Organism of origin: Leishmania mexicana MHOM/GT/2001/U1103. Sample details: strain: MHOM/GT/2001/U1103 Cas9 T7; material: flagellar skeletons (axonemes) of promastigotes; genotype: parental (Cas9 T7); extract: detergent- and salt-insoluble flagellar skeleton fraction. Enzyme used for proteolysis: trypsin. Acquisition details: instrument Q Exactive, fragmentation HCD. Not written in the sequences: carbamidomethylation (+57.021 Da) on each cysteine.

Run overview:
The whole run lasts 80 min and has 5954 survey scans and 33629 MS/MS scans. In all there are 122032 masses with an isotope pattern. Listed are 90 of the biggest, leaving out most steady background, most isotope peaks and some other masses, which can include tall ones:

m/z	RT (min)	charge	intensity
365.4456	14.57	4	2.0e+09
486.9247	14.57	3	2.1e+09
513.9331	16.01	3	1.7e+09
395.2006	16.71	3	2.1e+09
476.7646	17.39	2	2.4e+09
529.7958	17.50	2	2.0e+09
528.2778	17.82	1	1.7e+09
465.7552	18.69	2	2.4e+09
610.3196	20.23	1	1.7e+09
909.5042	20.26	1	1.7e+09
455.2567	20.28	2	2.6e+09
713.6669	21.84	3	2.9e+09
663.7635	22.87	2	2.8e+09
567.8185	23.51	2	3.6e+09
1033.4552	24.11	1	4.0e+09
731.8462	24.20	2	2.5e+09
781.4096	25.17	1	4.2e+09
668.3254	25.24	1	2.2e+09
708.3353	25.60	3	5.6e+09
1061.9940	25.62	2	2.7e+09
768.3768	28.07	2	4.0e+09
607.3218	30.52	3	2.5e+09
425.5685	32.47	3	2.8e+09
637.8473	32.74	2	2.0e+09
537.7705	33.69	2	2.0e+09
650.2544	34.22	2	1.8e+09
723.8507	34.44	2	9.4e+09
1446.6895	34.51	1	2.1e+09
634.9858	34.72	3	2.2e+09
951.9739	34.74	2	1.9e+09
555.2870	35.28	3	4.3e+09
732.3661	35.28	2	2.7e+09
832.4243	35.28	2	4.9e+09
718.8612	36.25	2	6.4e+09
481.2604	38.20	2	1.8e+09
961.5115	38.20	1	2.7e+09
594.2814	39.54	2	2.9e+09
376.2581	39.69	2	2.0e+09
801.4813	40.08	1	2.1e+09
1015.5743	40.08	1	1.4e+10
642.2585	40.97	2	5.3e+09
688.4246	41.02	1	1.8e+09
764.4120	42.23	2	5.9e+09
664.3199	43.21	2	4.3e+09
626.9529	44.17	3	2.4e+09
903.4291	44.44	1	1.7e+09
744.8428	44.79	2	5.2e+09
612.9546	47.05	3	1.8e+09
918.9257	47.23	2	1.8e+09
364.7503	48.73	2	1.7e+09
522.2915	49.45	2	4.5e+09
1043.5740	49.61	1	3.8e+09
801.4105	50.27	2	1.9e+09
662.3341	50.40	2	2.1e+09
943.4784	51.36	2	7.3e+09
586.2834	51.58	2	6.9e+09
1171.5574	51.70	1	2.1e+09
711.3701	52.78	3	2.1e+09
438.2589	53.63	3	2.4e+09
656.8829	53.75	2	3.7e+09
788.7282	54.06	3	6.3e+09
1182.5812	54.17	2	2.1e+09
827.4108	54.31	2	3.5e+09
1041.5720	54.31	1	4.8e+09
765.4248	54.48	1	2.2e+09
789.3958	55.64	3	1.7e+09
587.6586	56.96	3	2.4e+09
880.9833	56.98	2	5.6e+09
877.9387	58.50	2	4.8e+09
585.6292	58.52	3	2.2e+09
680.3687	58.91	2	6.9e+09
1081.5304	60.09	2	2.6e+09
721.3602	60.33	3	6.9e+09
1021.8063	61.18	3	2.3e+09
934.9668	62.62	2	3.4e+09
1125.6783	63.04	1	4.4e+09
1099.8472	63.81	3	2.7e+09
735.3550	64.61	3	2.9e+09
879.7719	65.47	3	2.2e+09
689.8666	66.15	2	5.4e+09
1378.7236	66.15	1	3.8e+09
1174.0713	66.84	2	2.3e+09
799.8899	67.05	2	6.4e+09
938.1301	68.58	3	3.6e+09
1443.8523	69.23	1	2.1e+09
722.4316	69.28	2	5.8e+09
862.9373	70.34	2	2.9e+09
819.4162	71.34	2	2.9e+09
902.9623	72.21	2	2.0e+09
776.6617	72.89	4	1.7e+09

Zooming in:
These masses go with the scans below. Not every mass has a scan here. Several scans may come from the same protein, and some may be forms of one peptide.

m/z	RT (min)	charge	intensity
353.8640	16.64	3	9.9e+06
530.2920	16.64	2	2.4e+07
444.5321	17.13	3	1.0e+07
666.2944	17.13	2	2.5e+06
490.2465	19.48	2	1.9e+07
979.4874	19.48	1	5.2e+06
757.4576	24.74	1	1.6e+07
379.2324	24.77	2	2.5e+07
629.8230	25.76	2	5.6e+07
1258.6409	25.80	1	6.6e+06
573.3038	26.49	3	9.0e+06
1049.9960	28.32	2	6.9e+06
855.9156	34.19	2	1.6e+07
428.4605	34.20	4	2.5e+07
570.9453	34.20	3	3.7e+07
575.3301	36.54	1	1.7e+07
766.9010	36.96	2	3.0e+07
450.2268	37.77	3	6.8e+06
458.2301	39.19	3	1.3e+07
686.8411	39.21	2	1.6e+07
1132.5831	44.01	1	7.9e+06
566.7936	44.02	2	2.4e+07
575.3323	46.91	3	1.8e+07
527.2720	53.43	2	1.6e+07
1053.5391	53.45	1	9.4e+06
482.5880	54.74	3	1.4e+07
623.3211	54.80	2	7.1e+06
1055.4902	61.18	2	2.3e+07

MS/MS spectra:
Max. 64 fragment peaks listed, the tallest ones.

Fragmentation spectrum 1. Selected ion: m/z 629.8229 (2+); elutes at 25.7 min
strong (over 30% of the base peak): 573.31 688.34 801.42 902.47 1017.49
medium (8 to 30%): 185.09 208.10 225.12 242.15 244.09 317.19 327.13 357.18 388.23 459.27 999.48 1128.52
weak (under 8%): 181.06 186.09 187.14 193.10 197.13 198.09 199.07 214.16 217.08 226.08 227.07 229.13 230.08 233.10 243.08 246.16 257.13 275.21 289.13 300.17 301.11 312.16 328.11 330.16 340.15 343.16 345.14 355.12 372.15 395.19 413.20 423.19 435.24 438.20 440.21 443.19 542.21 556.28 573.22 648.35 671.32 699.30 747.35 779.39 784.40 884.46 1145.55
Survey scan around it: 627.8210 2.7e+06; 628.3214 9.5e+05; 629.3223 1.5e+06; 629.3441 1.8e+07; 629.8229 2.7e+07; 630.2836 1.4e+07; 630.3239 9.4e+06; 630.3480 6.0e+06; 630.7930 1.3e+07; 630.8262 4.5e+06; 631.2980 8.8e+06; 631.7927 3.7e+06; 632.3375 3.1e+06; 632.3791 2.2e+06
Annotated peaks: 246.16 -> y2 +AR; 317.19 -> y3 +A; 388.23 -> y4 +A; 459.27 -> y5 +A; 573.31 -> y6 +N; 688.34 -> y7 +D; 801.42 -> y8 +I; 902.47 -> y9 +T; 1017.49 -> y10 +D; 1145.55 -> y11 +Q; 242.15 -> b2 +LQ; 357.18 -> b3 +D; 229.13 -> y2-NH3; 300.17 -> y3-NH3; 556.28 -> y6-NH3; 671.32 -> y7-NH3; 784.40 -> y8-NH3; 884.46 -> y9-H2O; 999.48 -> y10-H2O; 1128.52 -> y11-NH3; 225.12 -> b2-NH3; 340.15 -> b3-NH3; 440.21 -> b4-H2O; 214.16 -> a2; 186.09 -> internal NA; 199.07 -> internal DT-H2O; 217.08 -> internal DT; 230.08 -> internal DN; 244.09 -> internal QD; 257.13 -> internal NAA; 301.11 -> internal DNA; 312.16 -> internal DTI-H2O; 327.13 -> internal QDT-H2O; 330.16 -> internal DTI; 343.16 -> internal IDN; 345.14 -> internal QDT; 372.15 -> internal DNAA
Plausible peptides:
1. LQDTIDNAAAAR (prob. 99%)

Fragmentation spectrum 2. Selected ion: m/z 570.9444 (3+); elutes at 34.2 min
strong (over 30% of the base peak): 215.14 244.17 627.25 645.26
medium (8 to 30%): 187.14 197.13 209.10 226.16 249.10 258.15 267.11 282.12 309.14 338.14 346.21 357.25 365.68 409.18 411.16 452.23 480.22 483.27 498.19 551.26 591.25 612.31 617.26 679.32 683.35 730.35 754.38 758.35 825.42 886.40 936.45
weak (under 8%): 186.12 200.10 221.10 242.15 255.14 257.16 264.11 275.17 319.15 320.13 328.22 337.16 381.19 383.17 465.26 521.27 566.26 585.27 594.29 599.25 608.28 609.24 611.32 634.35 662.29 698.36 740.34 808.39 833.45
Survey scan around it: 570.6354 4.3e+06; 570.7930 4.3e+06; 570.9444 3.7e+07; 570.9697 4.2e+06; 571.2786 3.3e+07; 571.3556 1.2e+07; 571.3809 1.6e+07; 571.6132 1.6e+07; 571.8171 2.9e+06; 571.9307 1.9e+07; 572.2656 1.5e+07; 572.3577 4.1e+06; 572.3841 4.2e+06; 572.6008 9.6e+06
Annotated peaks: 275.17 -> y2 +QK; 346.21 -> y3 +A; 483.27 -> y4 +H; 612.31 -> y5 +E; 683.35 -> y6 +A; 754.38 -> y7 +A; 825.42 -> y8 +A; 282.12 -> b3 +SGH; 411.16 -> b4 +E; 498.19 -> b5 +S; 645.26 -> b6 +F; 758.35 -> b7 +L; 886.40 -> b8 +Q; 257.16 -> y2-H2O; 258.15 -> y2-NH3; 465.26 -> y4-H2O; 594.29 -> y5-H2O; 808.39 -> y8-NH3; 936.45 -> y9-NH3; 264.11 -> b3-H2O; 627.25 -> b6-H2O; 740.34 -> b7-H2O; 383.17 -> a4; 617.26 -> a6; 730.35 -> a7; 200.10 -> internal QA; 209.10 -> internal HA; 242.15 -> internal LQ; 249.10 -> internal HE-H2O; 267.11 -> internal HE; 320.13 -> internal AEH-H2O; 337.16 -> internal HAQ; 338.14 -> internal AEH; 409.18 -> internal AAEH
Plausible peptides:
1. SGHESFLQAAAEHAQK (prob. 99%)

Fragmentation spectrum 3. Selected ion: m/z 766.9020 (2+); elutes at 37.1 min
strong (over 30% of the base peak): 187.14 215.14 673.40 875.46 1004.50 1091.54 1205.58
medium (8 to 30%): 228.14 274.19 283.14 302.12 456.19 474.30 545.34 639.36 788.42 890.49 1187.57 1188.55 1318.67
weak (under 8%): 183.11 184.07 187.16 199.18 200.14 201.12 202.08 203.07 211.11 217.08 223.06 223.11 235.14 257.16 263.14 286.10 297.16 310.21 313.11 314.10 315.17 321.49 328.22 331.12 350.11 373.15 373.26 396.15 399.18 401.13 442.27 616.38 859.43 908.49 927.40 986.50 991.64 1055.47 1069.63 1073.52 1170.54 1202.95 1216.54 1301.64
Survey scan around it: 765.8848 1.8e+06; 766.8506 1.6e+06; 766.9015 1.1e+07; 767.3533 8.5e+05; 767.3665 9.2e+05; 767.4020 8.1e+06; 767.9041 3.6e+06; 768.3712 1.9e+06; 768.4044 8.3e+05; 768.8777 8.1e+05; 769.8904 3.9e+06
Annotated peaks: 274.19 -> y2 +VR; 373.26 -> y3 +V; 474.30 -> y4 +T; 545.34 -> y5 +A; 616.38 -> y6 +A; 673.40 -> y7 +G; 788.42 -> y8 +D; 875.46 -> y9 +S; 1004.50 -> y10 +E; 1091.54 -> y11 +S; 1205.58 -> y12 +N; 1318.67 -> y13 +I; 215.14 -> b2 +TL; 328.22 -> b3 +I; 442.27 -> b4 +N; 257.16 -> y2-NH3; 986.50 -> y10-H2O; 1073.52 -> y11-H2O; 1187.57 -> y12-H2O; 1188.55 -> y12-NH3; 1301.64 -> y13-NH3; 310.21 -> b3-H2O; 187.14 -> a2; 183.11 -> internal TV-H2O; 184.07 -> internal NS-H2O; 200.14 -> internal IN-CO; 201.12 -> internal TV; 202.08 -> internal NS; 203.07 -> internal SD; 217.08 -> internal SE; 228.14 -> internal IN; 297.16 -> internal INS-H2O; 313.11 -> internal NSE-H2O; 315.17 -> internal INS; 331.12 -> internal NSE
Plausible peptides:
1. TLINSESDGAATVVR (prob. 99%)

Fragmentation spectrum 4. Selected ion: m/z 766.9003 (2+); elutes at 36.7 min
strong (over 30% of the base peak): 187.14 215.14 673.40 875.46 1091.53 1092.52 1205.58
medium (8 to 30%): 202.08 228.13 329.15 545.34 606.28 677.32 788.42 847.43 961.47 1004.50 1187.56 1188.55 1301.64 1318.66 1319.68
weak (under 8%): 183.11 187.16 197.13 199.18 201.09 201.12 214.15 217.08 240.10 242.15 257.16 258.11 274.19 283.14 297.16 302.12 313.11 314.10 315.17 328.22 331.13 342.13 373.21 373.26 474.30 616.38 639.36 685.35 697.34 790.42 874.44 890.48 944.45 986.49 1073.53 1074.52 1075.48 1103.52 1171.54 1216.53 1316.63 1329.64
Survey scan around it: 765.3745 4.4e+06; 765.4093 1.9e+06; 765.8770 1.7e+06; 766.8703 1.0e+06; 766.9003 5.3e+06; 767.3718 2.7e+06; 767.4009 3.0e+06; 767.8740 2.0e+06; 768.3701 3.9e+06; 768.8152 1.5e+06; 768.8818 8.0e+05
Same precursor as scan 3 and at about the same time. Recurring here: that scan's y6, y7, y8, y9, y10, y11, y12 and y13.
Annotated peaks: 274.19 -> y2 +VR; 373.26 -> y3 +V; 474.30 -> y4 +T; 545.34 -> y5 +A; 616.38 -> y6 +A; 673.40 -> y7 +G; 788.42 -> y8 +D; 875.46 -> y9 +S; 1004.50 -> y10 +E; 1091.53 -> y11 +S; 1205.58 -> y12 +N; 1318.66 -> y13 +I; 215.14 -> b2 +TL; 328.22 -> b3 +I; 257.16 -> y2-NH3; 986.49 -> y10-H2O; 1073.53 -> y11-H2O; 1074.52 -> y11-NH3; 1187.56 -> y12-H2O; 1188.55 -> y12-NH3; 1301.64 -> y13-NH3; 197.13 -> b2-H2O; 187.14 -> a2; 183.11 -> internal TV-H2O; 201.12 -> internal TV; 202.08 -> internal NS; 217.08 -> internal SE; 228.13 -> internal IN; 297.16 -> internal INS-H2O; 313.11 -> internal NSE-H2O; 315.17 -> internal INS; 331.13 -> internal NSE
Plausible peptides:
1. TLINSESDGAATVVR (prob. 99%)
Likely co-fragmented peptide: AEQLMNGLASEQSR, 2+, precursor 767.37. Ions: 201.09 -> b2; 329.15 -> b3; 606.28 -> y5; 677.32 -> y6; 847.43 -> y8; 961.47 -> y9

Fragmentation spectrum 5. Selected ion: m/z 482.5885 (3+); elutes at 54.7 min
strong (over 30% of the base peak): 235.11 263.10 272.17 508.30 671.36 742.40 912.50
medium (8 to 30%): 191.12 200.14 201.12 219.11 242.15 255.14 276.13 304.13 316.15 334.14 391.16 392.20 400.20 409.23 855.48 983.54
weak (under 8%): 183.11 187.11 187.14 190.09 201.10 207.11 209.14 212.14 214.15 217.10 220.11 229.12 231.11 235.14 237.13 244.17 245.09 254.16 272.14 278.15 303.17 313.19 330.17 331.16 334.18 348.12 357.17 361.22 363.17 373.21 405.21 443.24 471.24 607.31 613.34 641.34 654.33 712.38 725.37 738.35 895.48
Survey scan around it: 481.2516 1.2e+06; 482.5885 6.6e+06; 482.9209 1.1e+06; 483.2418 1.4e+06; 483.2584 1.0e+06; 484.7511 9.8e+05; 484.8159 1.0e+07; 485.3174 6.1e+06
Annotated peaks: 272.17 -> y2 +PR; 409.23 -> y3 +H; 508.30 -> y4 +V; 671.36 -> y5 +Y; 742.40 -> y6 +A; 855.48 -> y7 +I; 912.50 -> y8 +G; 983.54 -> y9 +A; 201.12 -> b2 +SL; 316.15 -> b3 +D; 254.16 -> y2-H2O; 255.14 -> y2-NH3; 392.20 -> y3-NH3; 654.33 -> y5-NH3; 725.37 -> y6-NH3; 895.48 -> y8-NH3; 183.11 -> b2-H2O; 191.12 -> internal FA-CO; 207.11 -> internal AY-CO; 209.14 -> internal VH-CO; 219.11 -> internal FA; 229.12 -> internal LD; 235.11 -> internal AY; 237.13 -> internal VH; 242.15 -> internal AGI; 263.10 -> internal DF; 276.13 -> internal FAG; 313.19 -> internal AGIA; 334.14 -> internal DFA; 334.18 -> internal AYV; 391.16 -> internal DFAG; 400.20 -> internal YVH; 405.21 -> internal GIAY; 471.24 -> internal AYVH
Plausible peptides:
1. SLDFAGIAYVHPR (prob. 99%)

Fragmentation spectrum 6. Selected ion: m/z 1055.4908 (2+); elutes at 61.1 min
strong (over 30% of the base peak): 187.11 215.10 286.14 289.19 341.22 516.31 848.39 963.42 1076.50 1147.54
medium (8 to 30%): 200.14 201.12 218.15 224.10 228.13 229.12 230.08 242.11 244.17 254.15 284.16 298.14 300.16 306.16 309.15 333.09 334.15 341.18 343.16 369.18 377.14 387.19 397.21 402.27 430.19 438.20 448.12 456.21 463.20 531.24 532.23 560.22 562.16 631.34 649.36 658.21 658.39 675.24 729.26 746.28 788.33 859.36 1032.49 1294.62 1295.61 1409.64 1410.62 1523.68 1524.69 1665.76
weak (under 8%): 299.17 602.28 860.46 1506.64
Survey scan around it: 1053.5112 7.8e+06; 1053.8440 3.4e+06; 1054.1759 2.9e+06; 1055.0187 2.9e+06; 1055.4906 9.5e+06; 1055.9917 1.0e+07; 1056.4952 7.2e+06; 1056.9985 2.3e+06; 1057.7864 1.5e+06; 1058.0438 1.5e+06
Annotated peaks: 218.15 -> y2 +AK; 289.19 -> y3 +A; 402.27 -> y4 +I; 516.31 -> y5 +N; 631.34 -> y6 +D; 848.39 -> y8 +GC; 963.42 -> y9 +D; 1076.50 -> y10 +L; 1147.54 -> y11 +A; 1294.62 -> y12 +F; 1409.64 -> y13 +D; 1523.68 -> y14 +N; 215.10 -> b2 +DV; 286.14 -> b3 +A; 387.19 -> b4 +T; 200.14 -> y2-H2O; 201.12 -> y2-NH3; 1506.64 -> y14-NH3; 369.18 -> b4-H2O; 456.21 -> b5-H2O; 187.11 -> a2; 228.13 -> internal LN; 229.12 -> internal LD; 230.08 -> internal ND; 299.17 -> internal NIA; 300.16 -> internal ALD; 333.09 -> internal DGC; 343.16 -> internal LND; 377.14 -> internal NDF; 430.19 -> internal SLND; 1524.69 -> y14 isotope
Plausible peptides:
1. DVATSLNDFALDGCDNIAAK (prob. 99%)

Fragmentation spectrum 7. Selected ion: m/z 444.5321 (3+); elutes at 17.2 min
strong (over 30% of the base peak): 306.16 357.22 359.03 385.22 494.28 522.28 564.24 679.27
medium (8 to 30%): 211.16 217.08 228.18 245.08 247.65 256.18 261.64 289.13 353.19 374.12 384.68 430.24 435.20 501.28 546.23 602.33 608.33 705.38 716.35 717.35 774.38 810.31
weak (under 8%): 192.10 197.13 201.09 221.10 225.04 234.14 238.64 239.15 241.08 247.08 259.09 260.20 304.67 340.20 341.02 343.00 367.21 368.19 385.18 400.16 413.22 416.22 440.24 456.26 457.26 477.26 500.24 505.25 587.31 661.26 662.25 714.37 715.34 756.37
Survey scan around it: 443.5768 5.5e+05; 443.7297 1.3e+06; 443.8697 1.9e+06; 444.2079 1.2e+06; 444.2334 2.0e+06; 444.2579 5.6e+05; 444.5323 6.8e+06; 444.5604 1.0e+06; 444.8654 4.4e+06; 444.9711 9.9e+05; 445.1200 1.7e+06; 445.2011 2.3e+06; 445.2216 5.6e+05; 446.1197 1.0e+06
Annotated peaks: 306.16 -> y2 +MR; 435.20 -> y3 +E; 564.24 -> y4 +E; 679.27 -> y5 +D; 810.31 -> y6 +M; 256.18 -> b2 +RV; 385.22 -> b3 +E; 522.28 -> b4 +H; 261.64 -> b4^2+; 384.68 -> b6^2+ +MD; 289.13 -> y2-NH3; 546.23 -> y4-H2O; 661.26 -> y5-H2O; 662.25 -> y5-NH3; 239.15 -> b2-NH3; 367.21 -> b3-H2O; 368.19 -> b3-NH3; 505.25 -> b4-NH3; 228.18 -> a2; 357.22 -> a3; 494.28 -> a4; 217.08 -> internal DE-CO; 241.08 -> internal EE-H2O; 245.08 -> internal DE; 247.08 -> internal MD; 259.09 -> internal EE; 374.12 -> internal DEE
Plausible peptides:
1. RVEHMDEEMR (prob. 99%)

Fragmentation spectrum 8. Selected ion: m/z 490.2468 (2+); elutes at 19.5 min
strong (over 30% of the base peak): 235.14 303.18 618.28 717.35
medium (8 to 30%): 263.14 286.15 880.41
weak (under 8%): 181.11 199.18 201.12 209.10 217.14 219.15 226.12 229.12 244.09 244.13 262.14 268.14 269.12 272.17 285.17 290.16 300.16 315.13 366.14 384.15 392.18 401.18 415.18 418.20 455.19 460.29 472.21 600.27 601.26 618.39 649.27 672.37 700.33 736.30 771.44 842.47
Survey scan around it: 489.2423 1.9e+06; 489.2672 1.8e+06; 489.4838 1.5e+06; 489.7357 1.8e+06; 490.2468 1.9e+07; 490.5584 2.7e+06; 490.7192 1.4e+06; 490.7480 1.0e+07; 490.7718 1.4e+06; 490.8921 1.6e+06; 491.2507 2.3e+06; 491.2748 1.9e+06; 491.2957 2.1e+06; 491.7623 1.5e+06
Annotated peaks: 303.18 -> y2 +QR; 418.20 -> y3 +D; 618.28 -> y5 +EA; 717.35 -> y6 +V; 880.41 -> y7 +Y; 263.14 -> b2 +VY; 285.17 -> y2-H2O; 286.15 -> y2-NH3; 401.18 -> y3-NH3; 472.21 -> y4-NH3; 600.27 -> y5-H2O; 601.26 -> y5-NH3; 700.33 -> y6-NH3; 235.14 -> a2; 201.12 -> internal VE-CO; 229.12 -> internal VE; 244.09 -> internal DQ; 300.16 -> internal VEA; 315.13 -> internal ADQ; 392.18 -> internal YVE; 415.18 -> internal VEAD
Plausible peptides:
1. VYVEADQR (prob. 99%)

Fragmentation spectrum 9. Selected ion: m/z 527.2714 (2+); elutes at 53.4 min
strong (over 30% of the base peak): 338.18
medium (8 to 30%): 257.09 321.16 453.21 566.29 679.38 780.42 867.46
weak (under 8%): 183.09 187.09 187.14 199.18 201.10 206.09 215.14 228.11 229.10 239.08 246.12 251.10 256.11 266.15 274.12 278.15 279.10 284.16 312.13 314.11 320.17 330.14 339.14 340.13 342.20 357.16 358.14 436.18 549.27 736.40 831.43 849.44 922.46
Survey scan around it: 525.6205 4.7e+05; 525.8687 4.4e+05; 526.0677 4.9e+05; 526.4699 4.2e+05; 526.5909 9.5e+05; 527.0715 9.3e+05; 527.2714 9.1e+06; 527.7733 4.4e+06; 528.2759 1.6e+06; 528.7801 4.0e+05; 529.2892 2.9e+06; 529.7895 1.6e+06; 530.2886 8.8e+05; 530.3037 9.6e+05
Annotated peaks: 338.18 -> y2 +YR; 453.21 -> y3 +D; 566.29 -> y4 +L; 679.38 -> y5 +I; 780.42 -> y6 +T; 867.46 -> y7 +S; 274.12 -> b2 +WS; 320.17 -> y2-H2O; 321.16 -> y2-NH3; 436.18 -> y3-NH3; 549.27 -> y4-NH3; 849.44 -> y7-H2O; 256.11 -> b2-H2O; 357.16 -> b3-H2O; 246.12 -> a2; 187.14 -> internal TI-CO; 215.14 -> internal TI; 251.10 -> internal DY-CO; 279.10 -> internal DY; 342.20 -> internal ILD
Plausible peptides:
1. WSTILDYR (prob. 99%)

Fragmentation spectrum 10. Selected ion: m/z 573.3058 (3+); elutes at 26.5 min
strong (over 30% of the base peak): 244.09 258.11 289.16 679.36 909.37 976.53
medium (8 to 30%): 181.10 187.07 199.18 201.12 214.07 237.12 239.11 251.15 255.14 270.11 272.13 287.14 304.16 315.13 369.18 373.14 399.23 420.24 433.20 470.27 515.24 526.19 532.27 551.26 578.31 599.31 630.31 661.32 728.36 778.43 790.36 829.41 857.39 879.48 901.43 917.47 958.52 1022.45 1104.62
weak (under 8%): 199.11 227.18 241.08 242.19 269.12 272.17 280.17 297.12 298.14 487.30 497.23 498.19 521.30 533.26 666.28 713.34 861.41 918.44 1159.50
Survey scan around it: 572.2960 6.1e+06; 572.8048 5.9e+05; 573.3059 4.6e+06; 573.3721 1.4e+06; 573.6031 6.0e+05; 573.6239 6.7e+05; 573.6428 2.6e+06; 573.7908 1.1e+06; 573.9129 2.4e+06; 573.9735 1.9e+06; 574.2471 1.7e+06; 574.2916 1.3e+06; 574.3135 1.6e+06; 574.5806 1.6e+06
Annotated peaks: 420.24 -> y4; 578.31 -> y6 +GT; 679.36 -> y7 +T; 778.43 -> y8 +V; 879.48 -> y9 +T; 976.53 -> y10 +P; 1104.62 -> y11 +K; 244.09 -> b3 +AGD; 315.13 -> b4 +A; 599.31 -> b13^2+; 958.52 -> y10-H2O; 297.12 -> b4-H2O; 728.36 -> b16-NH3^2+; 287.14 -> a4; 258.11 -> internal DAA; 373.14 -> internal DAAD
Plausible peptides:
1. AGDAADIKPTVTGTSSVK (prob. 99%)

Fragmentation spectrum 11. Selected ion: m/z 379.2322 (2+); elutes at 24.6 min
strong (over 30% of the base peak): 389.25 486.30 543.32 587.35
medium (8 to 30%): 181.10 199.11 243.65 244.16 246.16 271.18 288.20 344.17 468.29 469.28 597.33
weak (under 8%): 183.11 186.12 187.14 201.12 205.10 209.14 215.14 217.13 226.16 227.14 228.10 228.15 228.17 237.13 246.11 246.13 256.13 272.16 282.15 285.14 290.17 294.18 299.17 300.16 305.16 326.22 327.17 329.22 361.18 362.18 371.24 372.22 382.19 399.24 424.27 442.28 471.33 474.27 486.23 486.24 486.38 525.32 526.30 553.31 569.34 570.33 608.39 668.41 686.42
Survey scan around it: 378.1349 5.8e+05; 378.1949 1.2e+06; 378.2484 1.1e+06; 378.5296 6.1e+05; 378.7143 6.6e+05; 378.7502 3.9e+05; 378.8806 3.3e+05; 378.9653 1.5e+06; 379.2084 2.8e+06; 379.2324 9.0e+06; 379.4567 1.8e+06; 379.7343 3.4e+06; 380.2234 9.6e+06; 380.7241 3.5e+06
Annotated peaks: 288.20 -> y2 +LR; 389.25 -> y3 +T; 486.30 -> y4 +P; 243.65 -> y4^2+; 587.35 -> y5 +T; 294.18 -> y5^2+; 686.42 -> y6 +V; 272.16 -> b3 +AVT; 271.18 -> y2-NH3; 371.24 -> y3-H2O; 372.22 -> y3-NH3; 468.29 -> y4-H2O; 469.28 -> y4-NH3; 569.34 -> y5-H2O; 570.33 -> y5-NH3; 668.41 -> y6-H2O; 244.16 -> a3; 181.10 -> internal TP-H2O; 183.11 -> internal VT-H2O; 187.14 -> internal TL-CO; 199.11 -> internal TP; 201.12 -> internal VT; 215.14 -> internal TL; 282.15 -> internal TPT-H2O; 300.16 -> internal TPT
Plausible peptides:
1. AVTPTLR (prob. 99%)

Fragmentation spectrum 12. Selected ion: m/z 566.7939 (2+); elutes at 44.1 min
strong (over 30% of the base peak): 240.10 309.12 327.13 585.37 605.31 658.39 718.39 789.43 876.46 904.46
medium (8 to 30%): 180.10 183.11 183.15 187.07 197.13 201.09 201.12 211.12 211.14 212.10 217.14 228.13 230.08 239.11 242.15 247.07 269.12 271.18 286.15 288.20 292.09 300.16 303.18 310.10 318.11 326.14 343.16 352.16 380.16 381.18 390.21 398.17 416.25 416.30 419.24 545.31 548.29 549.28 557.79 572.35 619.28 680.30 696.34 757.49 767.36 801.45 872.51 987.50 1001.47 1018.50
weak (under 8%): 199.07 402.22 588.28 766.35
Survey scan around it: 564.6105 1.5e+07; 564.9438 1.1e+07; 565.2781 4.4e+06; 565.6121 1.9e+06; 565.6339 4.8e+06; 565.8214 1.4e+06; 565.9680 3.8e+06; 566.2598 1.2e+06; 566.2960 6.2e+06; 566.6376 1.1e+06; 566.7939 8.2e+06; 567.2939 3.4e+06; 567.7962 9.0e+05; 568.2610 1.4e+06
Annotated peaks: 288.20 -> y2 +LR; 419.24 -> y3 +M; 548.29 -> y4 +E; 605.31 -> y5 +G; 718.39 -> y6 +L; 789.43 -> y7 +A; 876.46 -> y8 +S; 271.18 -> y2-NH3; 402.22 -> y3-NH3; 588.28 -> y5-NH3; 987.50 -> y9-NH3; 239.11 -> b2-H2O; 240.10 -> b2-NH3; 327.13 -> b3-NH3; 398.17 -> b4-NH3; 696.34 -> b7-H2O; 557.79 -> p-H2O^2+; 187.07 -> internal GE; 242.15 -> internal ALG; 300.16 -> internal LGE; 318.11 -> internal GEM
Plausible peptides:
1. QQSALGEMLR (prob. 99%)

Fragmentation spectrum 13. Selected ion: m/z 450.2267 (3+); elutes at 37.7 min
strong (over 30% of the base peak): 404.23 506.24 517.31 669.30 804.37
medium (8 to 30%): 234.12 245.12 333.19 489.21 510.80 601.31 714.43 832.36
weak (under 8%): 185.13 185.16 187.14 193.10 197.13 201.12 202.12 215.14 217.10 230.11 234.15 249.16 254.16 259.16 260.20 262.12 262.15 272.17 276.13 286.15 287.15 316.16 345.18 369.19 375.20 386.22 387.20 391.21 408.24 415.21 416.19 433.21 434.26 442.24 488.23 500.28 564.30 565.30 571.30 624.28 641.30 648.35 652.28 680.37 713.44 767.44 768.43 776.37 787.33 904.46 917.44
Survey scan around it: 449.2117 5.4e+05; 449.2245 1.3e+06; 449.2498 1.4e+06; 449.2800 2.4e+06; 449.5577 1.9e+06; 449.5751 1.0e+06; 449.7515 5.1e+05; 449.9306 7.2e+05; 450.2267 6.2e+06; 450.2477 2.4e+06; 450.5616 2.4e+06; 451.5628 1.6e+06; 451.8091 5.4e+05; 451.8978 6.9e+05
Annotated peaks: 262.15 -> y2 +SR; 333.19 -> y3 +A; 404.23 -> y4 +A; 517.31 -> y5 +I; 259.16 -> y5^2+; 680.37 -> y6 +Y; 391.21 -> b3 +RFS; 506.24 -> b4 +D; 669.30 -> b5 +Y; 832.36 -> b6 +Y; 245.12 -> y2-NH3; 316.16 -> y3-NH3; 386.22 -> y4-H2O; 387.20 -> y4-NH3; 500.28 -> y5-NH3; 287.15 -> b2-NH3; 488.23 -> b4-H2O; 489.21 -> b4-NH3; 641.30 -> a5; 804.37 -> a6; 185.13 -> internal IA; 230.11 -> internal AAS
Plausible peptides:
1. RFSDYYIAASR (prob. 99%)

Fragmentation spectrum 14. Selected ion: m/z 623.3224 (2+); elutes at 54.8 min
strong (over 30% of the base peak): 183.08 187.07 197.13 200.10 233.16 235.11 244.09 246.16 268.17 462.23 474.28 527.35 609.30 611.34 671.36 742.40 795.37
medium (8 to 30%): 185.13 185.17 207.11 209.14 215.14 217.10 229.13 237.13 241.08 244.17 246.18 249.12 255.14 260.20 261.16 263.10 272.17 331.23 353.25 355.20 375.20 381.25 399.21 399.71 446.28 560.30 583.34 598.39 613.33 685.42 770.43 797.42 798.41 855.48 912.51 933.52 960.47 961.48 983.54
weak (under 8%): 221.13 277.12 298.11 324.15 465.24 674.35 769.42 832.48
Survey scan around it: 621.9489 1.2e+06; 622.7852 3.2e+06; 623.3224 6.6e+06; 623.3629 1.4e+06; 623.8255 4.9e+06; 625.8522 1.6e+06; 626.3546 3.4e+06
Compared with scan 5, this peptide measures about 200.11 Da lighter. Recurring here: scan 5's y2, y5, y6, y7, y8 and y9.
Annotated peaks: 272.17 -> y2 +PR; 671.36 -> y5 +YVH; 742.40 -> y6 +A; 855.48 -> y7 +I; 912.51 -> y8 +G; 983.54 -> y9 +A; 263.10 -> b2 +DF; 255.14 -> y2-NH3; 235.11 -> a2
Plausible peptides:
1. DFAGIAYVHPR (prob. 99%)

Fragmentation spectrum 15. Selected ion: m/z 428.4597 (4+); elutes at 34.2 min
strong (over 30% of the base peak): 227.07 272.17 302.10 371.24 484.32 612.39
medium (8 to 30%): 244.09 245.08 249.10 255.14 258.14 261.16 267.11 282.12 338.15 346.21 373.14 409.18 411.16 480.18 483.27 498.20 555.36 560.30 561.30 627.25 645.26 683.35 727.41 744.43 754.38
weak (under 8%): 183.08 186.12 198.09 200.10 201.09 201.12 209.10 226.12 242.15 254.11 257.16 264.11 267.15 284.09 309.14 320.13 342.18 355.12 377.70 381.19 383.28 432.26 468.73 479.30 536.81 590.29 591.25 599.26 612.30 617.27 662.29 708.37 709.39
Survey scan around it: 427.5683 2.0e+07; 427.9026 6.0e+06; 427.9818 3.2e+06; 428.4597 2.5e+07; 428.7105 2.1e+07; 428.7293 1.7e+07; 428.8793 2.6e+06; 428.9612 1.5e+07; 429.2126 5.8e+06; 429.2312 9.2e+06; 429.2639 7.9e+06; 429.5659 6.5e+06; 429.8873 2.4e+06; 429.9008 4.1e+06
The same neutral mass as scan 2, at another charge and at about the same time. Recurring here: that scan's b4, b5, b6, y3, y4, y5, y6 and y7.
Annotated peaks: 346.21 -> y3 +AQK; 483.27 -> y4 +H; 612.30 -> y5 +E; 683.35 -> y6 +A; 342.18 -> y6^2+; 754.38 -> y7 +A; 377.70 -> y7^2+; 282.12 -> b3 +SGH; 411.16 -> b4 +E; 498.20 -> b5 +S; 645.26 -> b6 +F; 257.16 -> y2-H2O; 258.14 -> y2-NH3; 468.73 -> y9-NH3^2+; 264.11 -> b3-H2O; 480.18 -> b5-H2O; 627.25 -> b6-H2O; 617.27 -> a6; 320.13 -> internal AEH-H2O; 338.15 -> internal AEH; 409.18 -> internal AAEH
Plausible peptides:
1. SGHESFLQAAAEHAQK (prob. 99%)

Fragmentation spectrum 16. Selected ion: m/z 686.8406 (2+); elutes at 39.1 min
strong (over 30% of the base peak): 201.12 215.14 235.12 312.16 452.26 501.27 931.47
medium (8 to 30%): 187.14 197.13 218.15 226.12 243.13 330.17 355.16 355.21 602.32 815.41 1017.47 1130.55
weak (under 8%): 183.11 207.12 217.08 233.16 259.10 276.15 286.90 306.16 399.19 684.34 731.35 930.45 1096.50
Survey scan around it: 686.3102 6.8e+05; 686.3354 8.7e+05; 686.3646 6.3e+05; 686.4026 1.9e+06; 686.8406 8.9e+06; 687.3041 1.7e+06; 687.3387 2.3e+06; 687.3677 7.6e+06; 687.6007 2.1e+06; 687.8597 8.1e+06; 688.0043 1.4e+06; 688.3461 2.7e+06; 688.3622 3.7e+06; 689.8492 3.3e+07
Annotated peaks: 218.15 -> y2 +AK; 355.21 -> y3 +H; 452.26 -> y4 +P; 815.41 -> y7 +TFD; 1017.47 -> y9 +SD; 1130.55 -> y10 +L; 243.13 -> b2 +EI; 201.12 -> y2-NH3; 215.14 -> a2; 207.12 -> internal PH-CO; 217.08 -> internal DT; 235.12 -> internal PH; 306.16 -> internal PHA
Plausible peptides:
1. EILSDTFDPHAK (prob. 99%)

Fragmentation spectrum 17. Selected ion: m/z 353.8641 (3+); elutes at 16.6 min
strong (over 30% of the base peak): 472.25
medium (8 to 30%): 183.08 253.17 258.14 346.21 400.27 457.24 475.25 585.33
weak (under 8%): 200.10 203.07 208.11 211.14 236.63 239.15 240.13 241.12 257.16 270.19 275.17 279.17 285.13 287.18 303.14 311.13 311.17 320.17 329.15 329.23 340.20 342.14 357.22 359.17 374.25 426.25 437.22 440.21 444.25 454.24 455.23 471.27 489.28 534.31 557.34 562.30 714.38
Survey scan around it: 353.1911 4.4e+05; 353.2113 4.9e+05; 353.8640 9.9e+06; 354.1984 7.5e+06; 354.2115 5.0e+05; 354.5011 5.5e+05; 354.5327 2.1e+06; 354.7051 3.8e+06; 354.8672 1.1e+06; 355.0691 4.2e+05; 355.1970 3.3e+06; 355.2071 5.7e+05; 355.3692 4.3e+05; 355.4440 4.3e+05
Annotated peaks: 275.17 -> y2 +QK; 346.21 -> y3 +A; 475.25 -> y4 +E; 270.19 -> b2 +LR; 357.22 -> b3 +S; 472.25 -> b4 +D; 236.63 -> b4^2+; 585.33 -> b5 +I; 714.38 -> b6 +E; 457.24 -> b8^2+ +AQ; 257.16 -> y2-H2O; 258.14 -> y2-NH3; 253.17 -> b2-NH3; 340.20 -> b3-NH3; 454.24 -> b4-H2O; 455.23 -> b4-NH3; 329.23 -> a3; 444.25 -> a4; 557.34 -> a5; 200.10 -> internal AQ; 203.07 -> internal SD; 311.13 -> internal EAQ-H2O; 329.15 -> internal EAQ; 359.17 -> internal RSD
Plausible peptides:
1. LRSDIEAQK (prob. 99%)

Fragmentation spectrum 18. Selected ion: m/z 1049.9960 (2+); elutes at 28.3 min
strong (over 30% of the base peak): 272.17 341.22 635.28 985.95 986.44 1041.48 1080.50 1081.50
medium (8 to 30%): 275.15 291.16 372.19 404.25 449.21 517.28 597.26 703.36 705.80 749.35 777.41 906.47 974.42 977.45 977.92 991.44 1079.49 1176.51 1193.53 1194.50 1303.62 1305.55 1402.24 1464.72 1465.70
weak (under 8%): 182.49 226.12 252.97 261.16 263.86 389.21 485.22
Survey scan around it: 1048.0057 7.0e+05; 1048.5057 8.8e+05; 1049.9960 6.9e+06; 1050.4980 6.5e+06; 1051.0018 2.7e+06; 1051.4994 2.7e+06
Annotated peaks: 261.16 -> y2 +NK; 389.21 -> y3 +Q; 517.28 -> y4 +Q; 777.41 -> y6 +FL; 906.47 -> y7 +E; 1464.72 -> y12; 449.21 -> b3 +RYE; 635.28 -> b5 +AD; 1193.53 -> b10; 597.26 -> b10^2+; 372.19 -> y3-NH3; 974.42 -> b8-NH3; 1176.51 -> b10-NH3; 1305.55 -> b11-NH3; 1041.48 -> p-NH3^2+
Plausible peptides:
1. RYEADRAESDEFLQQNK (prob. 90%)

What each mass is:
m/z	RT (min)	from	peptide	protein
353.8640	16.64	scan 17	LRSDIEAQK	Paraflagellar rod protein-like protein (E9AZ87)
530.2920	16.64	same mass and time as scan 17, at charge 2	LRSDIEAQK	Paraflagellar rod protein-like protein (E9AZ87)
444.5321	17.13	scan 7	RVEHMDEEMR	Paraflagellar rod protein-like protein (E9AZ87)
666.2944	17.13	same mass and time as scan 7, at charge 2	RVEHMDEEMR	Paraflagellar rod protein-like protein (E9AZ87)
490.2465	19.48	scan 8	VYVEADQR	Paraflagellar rod protein-like protein (E9AZ87)
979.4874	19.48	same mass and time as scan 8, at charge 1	VYVEADQR	Paraflagellar rod protein-like protein (E9AZ87)
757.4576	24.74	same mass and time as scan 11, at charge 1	AVTPTLR	Paraflagellar rod protein-like protein (E9AZ87)
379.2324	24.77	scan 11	AVTPTLR	Paraflagellar rod protein-like protein (E9AZ87)
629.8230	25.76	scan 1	LQDTIDNAAAAR	Paraflagellar rod protein-like protein (E9AZ87)
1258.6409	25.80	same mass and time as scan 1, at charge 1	LQDTIDNAAAAR	Paraflagellar rod protein-like protein (E9AZ87)
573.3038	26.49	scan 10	AGDAADIKPTVTGTSSVK	Paraflagellar rod protein-like protein (E9AZ87)
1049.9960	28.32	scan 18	RYEADRAESDEFLQQNK	Paraflagellar rod protein-like protein (E9AZ87)
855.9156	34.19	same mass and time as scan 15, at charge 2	SGHESFLQAAAEHAQK	Paraflagellar rod protein-like protein (E9AZ87)
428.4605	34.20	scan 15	SGHESFLQAAAEHAQK	Paraflagellar rod protein-like protein (E9AZ87)
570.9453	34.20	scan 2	SGHESFLQAAAEHAQK	Paraflagellar rod protein-like protein (E9AZ87)
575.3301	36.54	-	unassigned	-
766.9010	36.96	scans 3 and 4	TLINSESDGAATVVR	Paraflagellar rod protein-like protein (E9AZ87)
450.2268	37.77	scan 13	RFSDYYIAASR	Paraflagellar rod protein-like protein (E9AZ87)
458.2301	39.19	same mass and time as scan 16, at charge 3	EILSDTFDPHAK	Paraflagellar rod protein-like protein (E9AZ87)
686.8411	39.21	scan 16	EILSDTFDPHAK	Paraflagellar rod protein-like protein (E9AZ87)
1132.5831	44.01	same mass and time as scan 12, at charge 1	QQSALGEMLR	Paraflagellar rod protein-like protein (E9AZ87)
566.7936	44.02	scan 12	QQSALGEMLR	Paraflagellar rod protein-like protein (E9AZ87)
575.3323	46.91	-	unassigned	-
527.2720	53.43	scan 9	WSTILDYR	Paraflagellar rod protein-like protein (E9AZ87)
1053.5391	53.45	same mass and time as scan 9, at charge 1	WSTILDYR	Paraflagellar rod protein-like protein (E9AZ87)
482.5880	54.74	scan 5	SLDFAGIAYVHPR	Paraflagellar rod protein-like protein (E9AZ87)
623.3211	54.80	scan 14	DFAGIAYVHPR	Paraflagellar rod protein-like protein (E9AZ87)
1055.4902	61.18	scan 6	DVATSLNDFALDGCDNIAAK	Paraflagellar rod protein-like protein (E9AZ87)

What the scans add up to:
- Scans 1, 2, 3, 4, 5, 6, 7, 8, 9, 10, 11, 12, 13, 14, 15, 16, 17 and 18: 16 peptides of Paraflagellar rod protein-like protein (LMXM_27_1850, E9AZ87). These scans cover residues 295-311, 361-408, 412-421, 430-440, 448-457, 464-483, 508-527, 538-560, 568-576 and 610-627 of its 780 residues.